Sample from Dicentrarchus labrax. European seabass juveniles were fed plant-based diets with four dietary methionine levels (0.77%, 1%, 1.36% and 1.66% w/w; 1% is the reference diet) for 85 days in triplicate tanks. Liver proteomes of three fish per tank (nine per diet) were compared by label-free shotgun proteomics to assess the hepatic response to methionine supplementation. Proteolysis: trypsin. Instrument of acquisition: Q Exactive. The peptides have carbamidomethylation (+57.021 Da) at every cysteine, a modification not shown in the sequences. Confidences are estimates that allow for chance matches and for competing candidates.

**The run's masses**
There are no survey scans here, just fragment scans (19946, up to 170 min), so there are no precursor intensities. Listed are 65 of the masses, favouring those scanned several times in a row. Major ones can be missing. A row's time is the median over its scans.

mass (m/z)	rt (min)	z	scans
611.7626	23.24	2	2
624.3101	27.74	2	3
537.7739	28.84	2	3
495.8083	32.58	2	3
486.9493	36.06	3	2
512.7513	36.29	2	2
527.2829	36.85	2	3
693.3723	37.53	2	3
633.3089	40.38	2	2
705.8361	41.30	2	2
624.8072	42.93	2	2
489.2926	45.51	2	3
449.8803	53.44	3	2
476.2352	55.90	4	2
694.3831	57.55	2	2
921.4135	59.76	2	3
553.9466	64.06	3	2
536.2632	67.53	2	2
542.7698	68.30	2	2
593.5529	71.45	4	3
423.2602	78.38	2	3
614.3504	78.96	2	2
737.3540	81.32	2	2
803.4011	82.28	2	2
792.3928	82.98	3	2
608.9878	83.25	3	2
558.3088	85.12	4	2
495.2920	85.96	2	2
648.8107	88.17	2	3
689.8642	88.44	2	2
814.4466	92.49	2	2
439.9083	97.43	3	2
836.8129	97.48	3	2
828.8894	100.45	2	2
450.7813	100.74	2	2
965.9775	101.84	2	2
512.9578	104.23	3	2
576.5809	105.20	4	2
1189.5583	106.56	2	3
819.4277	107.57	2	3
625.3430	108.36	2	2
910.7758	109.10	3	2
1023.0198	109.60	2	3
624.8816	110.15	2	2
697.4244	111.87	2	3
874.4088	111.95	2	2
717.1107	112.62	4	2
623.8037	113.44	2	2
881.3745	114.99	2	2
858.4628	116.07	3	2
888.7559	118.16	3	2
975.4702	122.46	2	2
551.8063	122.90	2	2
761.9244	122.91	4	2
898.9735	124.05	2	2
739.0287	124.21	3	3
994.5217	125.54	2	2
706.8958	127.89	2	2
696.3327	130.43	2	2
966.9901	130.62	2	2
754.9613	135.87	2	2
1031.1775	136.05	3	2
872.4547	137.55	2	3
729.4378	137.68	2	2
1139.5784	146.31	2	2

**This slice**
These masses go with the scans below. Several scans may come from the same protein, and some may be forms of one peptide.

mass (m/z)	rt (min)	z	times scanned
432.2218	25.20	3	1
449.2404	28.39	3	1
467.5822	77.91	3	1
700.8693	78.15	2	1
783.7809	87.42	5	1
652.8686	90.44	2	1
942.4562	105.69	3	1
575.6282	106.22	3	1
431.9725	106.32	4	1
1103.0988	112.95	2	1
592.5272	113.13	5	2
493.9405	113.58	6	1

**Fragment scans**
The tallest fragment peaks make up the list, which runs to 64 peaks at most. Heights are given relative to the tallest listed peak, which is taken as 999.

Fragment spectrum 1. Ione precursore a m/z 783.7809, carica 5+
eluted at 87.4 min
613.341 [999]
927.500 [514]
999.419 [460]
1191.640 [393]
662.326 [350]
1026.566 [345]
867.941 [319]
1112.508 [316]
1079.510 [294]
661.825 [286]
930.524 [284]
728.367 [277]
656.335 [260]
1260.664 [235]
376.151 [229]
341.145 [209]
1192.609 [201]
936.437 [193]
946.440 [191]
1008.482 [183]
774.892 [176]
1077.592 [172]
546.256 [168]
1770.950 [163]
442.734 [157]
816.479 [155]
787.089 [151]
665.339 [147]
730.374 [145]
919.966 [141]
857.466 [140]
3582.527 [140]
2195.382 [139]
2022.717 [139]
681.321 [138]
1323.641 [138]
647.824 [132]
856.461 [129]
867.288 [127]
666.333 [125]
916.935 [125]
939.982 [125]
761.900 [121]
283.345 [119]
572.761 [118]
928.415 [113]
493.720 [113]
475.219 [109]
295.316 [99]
Fragment ions:
mz,ion
613.341,y5
728.367,y6
856.461,y7
927.500,y8
1026.566,y9
1260.664,y11
761.900,y13^2
867.941,y15^2
665.339,b12^2
656.335,b12-H2O^2
376.151,internal PDY
475.219,internal PDYV
546.256,internal PDYVA
857.466,y7 13C
Suggested sequence: QVIAHHPMQSISFASGGDTDTPDYVAYVAKDPVNQR, probability 0.90
Protein: SHC (Src homology 2 domain containing) transforming protein 2 (shc2, A0A8C4DHE1)

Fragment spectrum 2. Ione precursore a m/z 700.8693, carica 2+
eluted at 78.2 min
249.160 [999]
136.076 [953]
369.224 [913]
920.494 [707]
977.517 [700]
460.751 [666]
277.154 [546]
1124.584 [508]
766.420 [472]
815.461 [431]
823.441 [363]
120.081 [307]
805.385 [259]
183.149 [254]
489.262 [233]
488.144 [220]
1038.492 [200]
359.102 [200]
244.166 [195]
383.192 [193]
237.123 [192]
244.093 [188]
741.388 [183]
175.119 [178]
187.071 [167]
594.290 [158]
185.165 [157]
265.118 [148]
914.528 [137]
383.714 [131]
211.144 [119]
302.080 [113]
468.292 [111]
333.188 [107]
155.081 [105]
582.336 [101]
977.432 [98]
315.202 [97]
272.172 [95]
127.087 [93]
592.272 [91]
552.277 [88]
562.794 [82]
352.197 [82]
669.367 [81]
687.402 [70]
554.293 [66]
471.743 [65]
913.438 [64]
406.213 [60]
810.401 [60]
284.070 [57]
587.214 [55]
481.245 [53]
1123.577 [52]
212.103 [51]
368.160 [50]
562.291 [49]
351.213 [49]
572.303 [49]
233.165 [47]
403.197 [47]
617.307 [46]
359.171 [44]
Fragment ions:
mz,ion
175.119,y1
272.172,y2
369.224,y3
468.292,y4
582.336,y5
669.367,y6
766.420,y7
383.714,y7^2
823.441,y8
920.494,y9
460.751,y9^2
977.517,y10
489.262,y10^2
1124.584,y11
562.794,y11^2
277.154,b2
481.245,b4
351.213,y3-H2O
352.197,y3-NH3
406.213,b3-H2O
617.307,b6-H2O
249.160,a2
127.087,internal GP-CO
155.081,internal GP
212.103,internal GPG
359.171,internal FGPG
552.277,internal PGPSNV
120.081,Imm-F
136.076,Imm-Y
Suggested sequence: YLFGPGPSNVPPR, probability 0.99
Protein: Alanine--glyoxylate aminotransferase (A0A8C4EA06)

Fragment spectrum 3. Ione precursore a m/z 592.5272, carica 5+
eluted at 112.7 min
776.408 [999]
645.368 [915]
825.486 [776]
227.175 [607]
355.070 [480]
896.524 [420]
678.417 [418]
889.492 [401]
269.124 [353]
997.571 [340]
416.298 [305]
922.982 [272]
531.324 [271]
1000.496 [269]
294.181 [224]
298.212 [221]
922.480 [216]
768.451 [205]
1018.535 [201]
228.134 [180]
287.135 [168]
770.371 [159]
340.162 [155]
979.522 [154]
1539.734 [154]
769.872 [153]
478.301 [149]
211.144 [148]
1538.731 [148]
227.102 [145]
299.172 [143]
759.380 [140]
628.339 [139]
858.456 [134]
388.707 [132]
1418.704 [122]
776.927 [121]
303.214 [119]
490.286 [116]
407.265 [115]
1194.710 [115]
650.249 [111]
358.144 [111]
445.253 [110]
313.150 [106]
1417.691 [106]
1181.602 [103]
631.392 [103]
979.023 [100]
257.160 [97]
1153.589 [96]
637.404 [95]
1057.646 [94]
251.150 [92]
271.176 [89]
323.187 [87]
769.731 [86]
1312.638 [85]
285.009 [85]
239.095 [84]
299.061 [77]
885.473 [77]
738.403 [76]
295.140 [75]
Fragment ions:
mz,ion
303.214,y2
416.298,y3
531.324,y4
645.368,y5
323.187,y5^2
776.408,y6
388.707,y6^2
889.492,y7
445.253,y7^2
1018.535,y8
1181.602,y9
1312.638,y10
1538.731,y12
769.872,y12^2
1153.589,y19^2
227.175,b2
298.212,b3
257.160,y4-H2O^2
628.339,y5-NH3
759.380,y6-NH3
211.144,internal PI
227.102,internal PE
228.134,internal AVG
251.150,internal HL
299.172,internal AVGA
358.144,internal PEM
631.392,internal PIIGHL
650.249,internal PEMYE
770.371,y12^2 13C
1539.734,y12 13C
Suggested sequence: ILAVGAKPIIGHLHPEMYEIMNDIKR, probability 0.99
Protein: Alanine--glyoxylate aminotransferase (A0A8C4EA06)

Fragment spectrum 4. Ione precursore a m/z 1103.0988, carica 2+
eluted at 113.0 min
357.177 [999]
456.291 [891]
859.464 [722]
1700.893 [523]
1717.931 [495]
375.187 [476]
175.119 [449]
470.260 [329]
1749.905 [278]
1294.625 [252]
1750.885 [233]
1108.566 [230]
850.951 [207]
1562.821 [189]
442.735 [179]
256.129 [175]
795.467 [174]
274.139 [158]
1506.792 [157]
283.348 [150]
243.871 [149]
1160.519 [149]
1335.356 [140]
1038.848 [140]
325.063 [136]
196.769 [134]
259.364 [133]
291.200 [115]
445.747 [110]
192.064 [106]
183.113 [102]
Fragment ions:
mz,ion
175.119,y1
456.291,y4
795.467,y7
1717.931,y15
859.464,y15^2
274.139,b3
375.187,b4
1749.905,b16
1506.792,y13-NH3
1700.893,y15-NH3
850.951,y15-NH3^2
256.129,b3-H2O
357.177,b4-H2O
470.260,b5-H2O
Suggested sequence: SSVTIPPPACMLRPLEAPLR, probability 0.90
Protein: Alanine--glyoxylate aminotransferase (A0A8C4EA06)

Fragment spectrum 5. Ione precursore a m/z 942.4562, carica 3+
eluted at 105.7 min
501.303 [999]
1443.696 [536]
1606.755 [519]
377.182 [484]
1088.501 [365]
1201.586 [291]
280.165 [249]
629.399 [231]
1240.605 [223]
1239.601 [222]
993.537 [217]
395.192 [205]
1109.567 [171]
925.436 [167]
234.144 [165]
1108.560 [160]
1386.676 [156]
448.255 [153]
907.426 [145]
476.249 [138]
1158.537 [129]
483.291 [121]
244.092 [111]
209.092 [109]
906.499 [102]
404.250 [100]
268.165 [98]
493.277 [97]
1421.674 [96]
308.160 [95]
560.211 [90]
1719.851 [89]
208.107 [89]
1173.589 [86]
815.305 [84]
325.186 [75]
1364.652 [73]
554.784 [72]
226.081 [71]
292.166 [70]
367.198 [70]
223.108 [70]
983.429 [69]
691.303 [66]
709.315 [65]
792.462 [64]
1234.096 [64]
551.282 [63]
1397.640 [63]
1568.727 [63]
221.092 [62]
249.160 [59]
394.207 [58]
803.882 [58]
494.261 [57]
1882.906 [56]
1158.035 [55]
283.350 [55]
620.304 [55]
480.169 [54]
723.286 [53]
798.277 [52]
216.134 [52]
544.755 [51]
Fragment ions:
mz,ion
234.144,y2
404.250,y4
501.303,y5
629.399,y6
792.462,y7
906.499,y8
993.537,y9
1108.560,y10
554.784,y10^2
1239.601,y11
620.304,y11^2
1386.676,y12
1443.696,y13
1606.755,y14
803.882,y14^2
1719.851,y15
1882.906,y16
1158.035,y22^2
325.186,b3
216.134,y2-H2O
483.291,y5-H2O
208.107,b2-H2O
209.092,b2-NH3
308.160,b3-NH3
394.207,b4-H2O
395.192,b4-NH3
493.277,b5-H2O
494.261,b5-NH3
551.282,b6-NH3
925.436,b11-H2O
1088.501,b12-H2O
1201.586,b13-H2O
1364.652,b14-H2O
1421.674,b15-H2O
1568.727,b16-H2O
221.092,internal YG
268.165,internal PGL
292.166,internal YK
480.169,internal DSNY
1109.567,y10 13C
1158.537,y22^2 13C
1240.605,y11 13C
Suggested sequence: QPVSVGGSGSSYIYGFMDSNYKPGLSK, probability 0.99
Protein: Proteasome subunit beta (LOC127359917, A0A8P4G2U1)

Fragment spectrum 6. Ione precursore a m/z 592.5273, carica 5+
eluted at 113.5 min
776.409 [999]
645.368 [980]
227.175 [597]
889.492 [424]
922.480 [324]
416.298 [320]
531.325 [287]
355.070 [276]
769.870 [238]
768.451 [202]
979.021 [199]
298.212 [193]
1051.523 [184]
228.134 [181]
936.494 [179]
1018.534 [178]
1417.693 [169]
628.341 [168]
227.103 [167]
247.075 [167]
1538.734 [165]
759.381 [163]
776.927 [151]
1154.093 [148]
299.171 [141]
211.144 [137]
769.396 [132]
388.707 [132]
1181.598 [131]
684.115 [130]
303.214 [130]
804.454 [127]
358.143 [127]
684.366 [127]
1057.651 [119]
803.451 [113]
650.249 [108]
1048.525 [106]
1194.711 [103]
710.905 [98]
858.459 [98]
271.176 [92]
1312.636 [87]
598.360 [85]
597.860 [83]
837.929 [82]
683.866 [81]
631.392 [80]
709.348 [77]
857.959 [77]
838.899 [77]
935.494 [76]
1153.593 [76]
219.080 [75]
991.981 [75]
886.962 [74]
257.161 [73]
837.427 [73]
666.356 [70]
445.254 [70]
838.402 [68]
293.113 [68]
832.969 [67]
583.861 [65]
Same precursor as scan 3. Recurring here: that scan's y7, y7^2, y8, y9, y10, y12, y12^2 and y19^2.
Fragment ions:
mz,ion
303.214,y2
416.298,y3
531.325,y4
645.368,y5
776.409,y6
388.707,y6^2
889.492,y7
445.254,y7^2
1018.534,y8
1181.598,y9
1312.636,y10
1538.734,y12
769.870,y12^2
838.402,y13^2
991.981,y16^2
1048.525,y17^2
1153.593,y19^2
769.396,y19^3
227.175,b2
298.212,b3
257.161,y4-H2O^2
628.341,y5-NH3
759.381,y6-NH3
211.144,internal PI
227.103,internal PE
228.134,internal AVG
293.113,internal YE
299.171,internal AVGA
358.143,internal PEM
631.392,internal PIIGHL
650.249,internal PEMYE
838.899,y13^2 13C
1154.093,y19^2 13C
Suggested sequence: ILAVGAKPIIGHLHPEMYEIMNDIKR, probability 0.99
Protein: Alanine--glyoxylate aminotransferase (A0A8C4EA06)

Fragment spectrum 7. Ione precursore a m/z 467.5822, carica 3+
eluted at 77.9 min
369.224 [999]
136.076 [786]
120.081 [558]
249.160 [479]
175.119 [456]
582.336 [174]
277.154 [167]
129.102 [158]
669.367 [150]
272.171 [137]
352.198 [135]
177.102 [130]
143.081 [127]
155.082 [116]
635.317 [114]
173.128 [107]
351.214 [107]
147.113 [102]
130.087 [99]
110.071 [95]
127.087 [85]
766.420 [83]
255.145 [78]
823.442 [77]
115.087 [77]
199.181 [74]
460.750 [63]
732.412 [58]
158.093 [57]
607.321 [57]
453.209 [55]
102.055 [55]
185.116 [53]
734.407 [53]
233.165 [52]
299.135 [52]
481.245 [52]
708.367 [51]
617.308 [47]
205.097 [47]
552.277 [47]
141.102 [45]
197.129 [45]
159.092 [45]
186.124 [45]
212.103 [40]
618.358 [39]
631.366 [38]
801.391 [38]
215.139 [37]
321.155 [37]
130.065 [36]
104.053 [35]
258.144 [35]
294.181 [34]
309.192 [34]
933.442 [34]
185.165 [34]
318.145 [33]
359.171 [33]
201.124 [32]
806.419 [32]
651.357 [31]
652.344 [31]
The same neutral mass as scan 2, in a different charge state and at about the same time. Recurring here: that scan's y1, y2, y3, y5, y6, y7, y8 and y9^2.
Fragment ions:
mz,ion
175.119,y1
272.171,y2
369.224,y3
185.116,y3^2
582.336,y5
669.367,y6
766.420,y7
823.442,y8
460.750,y9^2
277.154,b2
481.245,b4
635.317,b6
933.442,b9
158.093,y1-NH3
255.145,y2-NH3
351.214,y3-H2O
352.198,y3-NH3
651.357,y6-H2O
652.344,y6-NH3
806.419,y8-NH3
617.308,b6-H2O
801.391,b8-H2O
249.160,a2
607.321,a6
127.087,internal GP-CO
155.082,internal GP
177.102,internal FG-CO
197.129,internal VP
205.097,internal FG
212.103,internal GPG
294.181,internal VPP
299.135,internal PSN
359.171,internal FGPG
453.209,internal PGPSN
552.277,internal PGPSNV
120.081,Imm-F
136.076,Imm-Y
Suggested sequence: YLFGPGPSNVPPR, probability 0.99
Protein: Alanine--glyoxylate aminotransferase (A0A8C4EA06)

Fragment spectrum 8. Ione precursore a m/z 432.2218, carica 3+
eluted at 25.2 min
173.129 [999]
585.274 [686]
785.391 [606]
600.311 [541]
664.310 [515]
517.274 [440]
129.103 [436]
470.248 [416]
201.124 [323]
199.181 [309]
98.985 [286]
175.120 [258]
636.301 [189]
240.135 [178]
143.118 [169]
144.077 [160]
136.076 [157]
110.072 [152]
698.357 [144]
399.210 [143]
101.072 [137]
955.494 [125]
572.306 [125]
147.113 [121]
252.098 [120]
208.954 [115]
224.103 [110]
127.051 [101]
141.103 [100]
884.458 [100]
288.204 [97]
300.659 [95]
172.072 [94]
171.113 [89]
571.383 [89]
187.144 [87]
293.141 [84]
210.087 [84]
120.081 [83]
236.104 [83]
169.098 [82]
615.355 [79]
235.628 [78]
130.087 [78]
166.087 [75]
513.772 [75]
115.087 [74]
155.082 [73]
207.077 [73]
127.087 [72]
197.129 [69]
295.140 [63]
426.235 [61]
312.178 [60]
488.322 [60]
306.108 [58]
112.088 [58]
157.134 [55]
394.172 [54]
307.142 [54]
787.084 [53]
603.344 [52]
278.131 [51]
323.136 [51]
Fragment ions:
mz,ion
175.120,y1
312.178,y2
399.210,y3
470.248,y4
235.628,y4^2
585.274,y5
293.141,y5^2
698.357,y6
785.391,y7
884.458,y8
955.494,y9
513.772,y10^2
172.072,b2
252.098,b3-NH3
323.136,b4-NH3
394.172,b5-NH3
144.077,a2
240.135,internal PAA
426.235,internal PAAVS
110.072,Imm-H
112.088,Imm-R-NH3
Suggested sequence: NGPAAVSIDASHR, probability 0.99
Protein: Counting factor associated protein D (zgc:110239, A0A8C4F836)

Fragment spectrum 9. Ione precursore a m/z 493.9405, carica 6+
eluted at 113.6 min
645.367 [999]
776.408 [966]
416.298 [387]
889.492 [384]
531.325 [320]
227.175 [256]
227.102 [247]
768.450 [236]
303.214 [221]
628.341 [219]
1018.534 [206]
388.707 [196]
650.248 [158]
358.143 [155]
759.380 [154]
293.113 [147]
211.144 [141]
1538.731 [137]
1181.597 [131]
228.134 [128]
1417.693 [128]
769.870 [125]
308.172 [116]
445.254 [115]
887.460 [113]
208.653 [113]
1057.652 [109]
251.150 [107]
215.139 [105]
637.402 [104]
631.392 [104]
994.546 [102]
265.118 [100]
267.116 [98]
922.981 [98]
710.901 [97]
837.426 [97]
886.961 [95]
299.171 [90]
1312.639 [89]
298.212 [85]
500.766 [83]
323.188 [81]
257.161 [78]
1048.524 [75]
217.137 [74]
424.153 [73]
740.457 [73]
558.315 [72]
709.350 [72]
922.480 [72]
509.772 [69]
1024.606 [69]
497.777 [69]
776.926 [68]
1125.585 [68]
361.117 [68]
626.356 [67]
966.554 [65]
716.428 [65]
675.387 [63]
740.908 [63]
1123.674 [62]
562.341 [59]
The same neutral mass as scan 3, at another charge. The peaks in common include scan 3's y6^2, y7, y7^2, y8, y9, y10, y12 and y12^2.
Fragment ions:
mz,ion
303.214,y2
416.298,y3
208.653,y3^2
531.325,y4
645.367,y5
323.188,y5^2
776.408,y6
388.707,y6^2
889.492,y7
445.254,y7^2
1018.534,y8
509.772,y8^2
1181.597,y9
1312.639,y10
1538.731,y12
769.870,y12^2
1048.524,y17^2
227.175,b2
298.212,b3
257.161,y4-H2O^2
628.341,y5-NH3
759.380,y6-NH3
500.766,y8-H2O^2
211.144,internal PI
227.102,internal PE
228.134,internal AVG
251.150,internal HL
265.118,internal YE-CO
293.113,internal YE
299.171,internal AVGA
308.172,internal IGH
358.143,internal PEM
361.117,internal MND
424.153,internal EMY
631.392,internal PIIGHL
650.248,internal PEMYE
Suggested sequence: ILAVGAKPIIGHLHPEMYEIMNDIKR, probability 0.99
Protein: Alanine--glyoxylate aminotransferase (A0A8C4EA06)

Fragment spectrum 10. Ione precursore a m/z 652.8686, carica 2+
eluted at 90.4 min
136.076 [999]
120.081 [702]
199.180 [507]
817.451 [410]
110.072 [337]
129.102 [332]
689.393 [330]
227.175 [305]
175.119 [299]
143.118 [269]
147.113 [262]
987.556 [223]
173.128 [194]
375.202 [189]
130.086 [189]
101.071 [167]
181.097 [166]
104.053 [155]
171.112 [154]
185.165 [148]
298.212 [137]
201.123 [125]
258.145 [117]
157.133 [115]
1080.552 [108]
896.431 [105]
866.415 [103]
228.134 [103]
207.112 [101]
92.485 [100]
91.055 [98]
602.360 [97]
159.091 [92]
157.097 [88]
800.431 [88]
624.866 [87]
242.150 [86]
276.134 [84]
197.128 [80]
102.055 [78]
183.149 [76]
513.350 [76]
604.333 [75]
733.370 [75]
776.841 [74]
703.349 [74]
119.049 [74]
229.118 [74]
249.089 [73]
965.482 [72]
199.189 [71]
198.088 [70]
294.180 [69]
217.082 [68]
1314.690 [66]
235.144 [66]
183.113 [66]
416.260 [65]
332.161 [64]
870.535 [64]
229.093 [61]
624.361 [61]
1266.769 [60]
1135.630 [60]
Fragment ions:
mz,ion
175.119,y1
416.260,y4
602.360,y6
689.393,y7
817.451,y8
987.556,y10
171.112,b2
375.202,b4
800.431,y8-NH3
143.118,a2
228.134,internal VAG
242.150,internal AGL
258.145,internal SVA
101.071,Imm-Q
120.081,Imm-F
Suggested sequence: AVFGIQSSVAGLR, probability 0.99
Protein: CLN8 transmembrane ER and ERGIC protein (cln8, A0A8P4KGI7)

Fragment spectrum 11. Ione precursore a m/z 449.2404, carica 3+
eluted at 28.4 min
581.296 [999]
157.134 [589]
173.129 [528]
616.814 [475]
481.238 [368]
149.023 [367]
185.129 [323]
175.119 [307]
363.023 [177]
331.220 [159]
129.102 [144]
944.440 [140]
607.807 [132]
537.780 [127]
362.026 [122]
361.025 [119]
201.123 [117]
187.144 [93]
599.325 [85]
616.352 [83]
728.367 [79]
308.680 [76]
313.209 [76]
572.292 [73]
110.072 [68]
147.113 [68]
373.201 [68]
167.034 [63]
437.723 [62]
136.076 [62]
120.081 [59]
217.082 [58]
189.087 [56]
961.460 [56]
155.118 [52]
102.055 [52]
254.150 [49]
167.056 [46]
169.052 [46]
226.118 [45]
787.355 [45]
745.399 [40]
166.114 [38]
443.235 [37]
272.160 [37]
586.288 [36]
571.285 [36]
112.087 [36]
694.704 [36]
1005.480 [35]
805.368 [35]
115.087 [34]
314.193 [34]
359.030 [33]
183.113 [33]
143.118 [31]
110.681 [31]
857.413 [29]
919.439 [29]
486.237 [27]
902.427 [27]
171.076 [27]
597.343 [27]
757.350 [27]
Fragment ions:
mz,ion
175.119,y1
331.220,y2
166.114,y2^2
616.352,y5
308.680,y5^2
745.399,y6
373.201,y6^2
437.723,y7^2
481.238,y8^2
537.780,y9^2
581.296,y10^2
616.814,y11^2
185.129,b2
272.160,b3
313.209,y2-H2O
314.193,y2-NH3
599.325,y5-NH3
728.367,y6-NH3
857.413,y7-NH3
944.440,y8-NH3
572.292,y10-H2O^2
607.807,y11-H2O^2
254.150,b3-H2O
157.134,a2
443.235,precursor-H2O^3
173.129,internal SI-CO
183.113,internal SI-H2O
189.087,internal SE-CO
201.123,internal SI
217.082,internal SE
102.055,Imm-E
112.087,Imm-R-NH3
Suggested sequence: LASISEEGVERR, probability 0.99
Protein: Proteasome subunit beta (LOC127359917, A0A8P4G2U1)

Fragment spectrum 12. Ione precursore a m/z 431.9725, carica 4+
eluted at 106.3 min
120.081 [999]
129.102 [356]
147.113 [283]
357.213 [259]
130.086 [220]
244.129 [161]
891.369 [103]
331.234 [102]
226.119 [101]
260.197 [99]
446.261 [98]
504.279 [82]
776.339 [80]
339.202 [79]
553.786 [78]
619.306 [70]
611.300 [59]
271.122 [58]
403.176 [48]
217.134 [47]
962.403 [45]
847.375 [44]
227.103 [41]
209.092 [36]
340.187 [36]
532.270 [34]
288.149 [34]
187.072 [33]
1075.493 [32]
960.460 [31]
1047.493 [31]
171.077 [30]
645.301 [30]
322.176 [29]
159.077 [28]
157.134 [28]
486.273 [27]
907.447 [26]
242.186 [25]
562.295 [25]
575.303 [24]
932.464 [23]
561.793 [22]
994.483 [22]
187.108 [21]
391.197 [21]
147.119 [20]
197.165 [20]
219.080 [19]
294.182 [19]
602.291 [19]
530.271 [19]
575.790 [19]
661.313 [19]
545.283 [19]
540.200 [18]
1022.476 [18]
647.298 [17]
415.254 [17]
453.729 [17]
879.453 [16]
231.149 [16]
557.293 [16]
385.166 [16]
Fragment ions:
mz,ion
147.113,y1
260.197,y2
331.234,y3
446.261,y4
575.303,y5
553.786,y9^2
611.300,y10^2
244.129,b2
357.213,b3
504.279,b4
619.306,b5
453.729,b7^2
575.790,b9^2
129.102,y1-H2O
130.086,y1-NH3
242.186,y2-H2O
557.293,y5-H2O
226.119,b2-H2O
227.103,b2-NH3
339.202,b3-H2O
340.187,b3-NH3
486.273,b4-H2O
159.077,internal DA-CO
187.072,internal DA
288.149,internal MR
403.176,internal DMR
530.271,internal RPFE
532.270,internal MRPF
120.081,Imm-F
Suggested sequence: KDLFDMRPFEDALK, probability 0.99
Protein: SHC (Src homology 2 domain containing) transforming protein 2 (shc2, A0A8C4DHE1)

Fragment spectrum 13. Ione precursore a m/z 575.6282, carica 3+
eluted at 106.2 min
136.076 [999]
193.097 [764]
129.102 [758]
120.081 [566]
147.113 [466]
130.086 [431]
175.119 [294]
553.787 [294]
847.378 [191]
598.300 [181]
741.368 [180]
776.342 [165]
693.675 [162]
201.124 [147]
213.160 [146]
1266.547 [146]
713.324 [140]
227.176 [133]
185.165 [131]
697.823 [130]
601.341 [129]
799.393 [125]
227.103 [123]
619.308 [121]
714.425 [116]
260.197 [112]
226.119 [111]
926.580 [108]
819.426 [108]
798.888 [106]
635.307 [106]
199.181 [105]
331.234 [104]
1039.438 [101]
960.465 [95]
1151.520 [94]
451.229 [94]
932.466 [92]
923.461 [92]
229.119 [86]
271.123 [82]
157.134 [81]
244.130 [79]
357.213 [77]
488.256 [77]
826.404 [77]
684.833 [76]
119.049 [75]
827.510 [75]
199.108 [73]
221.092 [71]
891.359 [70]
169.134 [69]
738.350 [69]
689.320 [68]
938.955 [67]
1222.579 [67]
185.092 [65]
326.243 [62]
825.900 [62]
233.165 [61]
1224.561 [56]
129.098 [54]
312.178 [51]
Same neutral mass as scan 12, in a different charge state and at about the same time. Shared peaks include scan 12's b2, b3, b5, y1, y2, y3 and y9^2.
Fragment ions:
mz,ion
147.113,y1
260.197,y2
331.234,y3
819.426,y7
553.787,y9^2
684.833,y11^2
798.888,y13^2
244.130,b2
357.213,b3
619.308,b5
697.823,b11^2
129.102,y1-H2O
130.086,y1-NH3
226.119,b2-H2O
227.103,b2-NH3
120.081,Imm-F
799.393,y13^2 13C
Suggested sequence: KDLFDMRPFEDALK, probability 0.99
Protein: SHC (Src homology 2 domain containing) transforming protein 2 (shc2, A0A8C4DHE1)

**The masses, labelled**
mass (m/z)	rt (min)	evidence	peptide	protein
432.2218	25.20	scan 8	NGPAAVSIDASHR	Counting factor associated protein D (A0A8C4F836)
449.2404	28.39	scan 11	LASISEEGVERR	Proteasome subunit beta (A0A8P4G2U1)
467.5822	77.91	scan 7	YLFGPGPSNVPPR	Alanine--glyoxylate aminotransferase (A0A8C4EA06)
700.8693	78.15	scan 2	YLFGPGPSNVPPR	Alanine--glyoxylate aminotransferase (A0A8C4EA06)
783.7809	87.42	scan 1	QVIAHHPMQSISFASGGDTDTPDYVAYVAKDPVNQR	shc2
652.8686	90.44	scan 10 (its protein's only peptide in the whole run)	AVFGIQSSVAGLR	cln8 (rests on one peptide)
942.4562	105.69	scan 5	QPVSVGGSGSSYIYGFMDSNYKPGLSK	Proteasome subunit beta (A0A8P4G2U1)
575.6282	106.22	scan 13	KDLFDMRPFEDALK	shc2
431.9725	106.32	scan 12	KDLFDMRPFEDALK	shc2
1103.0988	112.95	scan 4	SSVTIPPPACMLRPLEAPLR	Alanine--glyoxylate aminotransferase (A0A8C4EA06)
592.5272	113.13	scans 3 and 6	ILAVGAKPIIGHLHPEMYEIMNDIKR	Alanine--glyoxylate aminotransferase (A0A8C4EA06)
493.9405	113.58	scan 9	ILAVGAKPIIGHLHPEMYEIMNDIKR	Alanine--glyoxylate aminotransferase (A0A8C4EA06)

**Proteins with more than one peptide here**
- Scans 1, 12 and 13: 2 peptides of SHC (Src homology 2 domain containing) transforming protein 2 (shc2, A0A8C4DHE1). These scans cover residues 340-375 and 562-575 of its 719 residues.
- Scans 2, 3, 4, 6, 7 and 9: 3 peptides of Alanine--glyoxylate aminotransferase (A0A8C4EA06). These scans cover residues 41-99 of its 430 residues.
- Scans 5 and 11: 2 peptides of Proteasome subunit beta (LOC127359917, A0A8P4G2U1). These scans cover residues 165-191 and 251-262 of its 275 residues.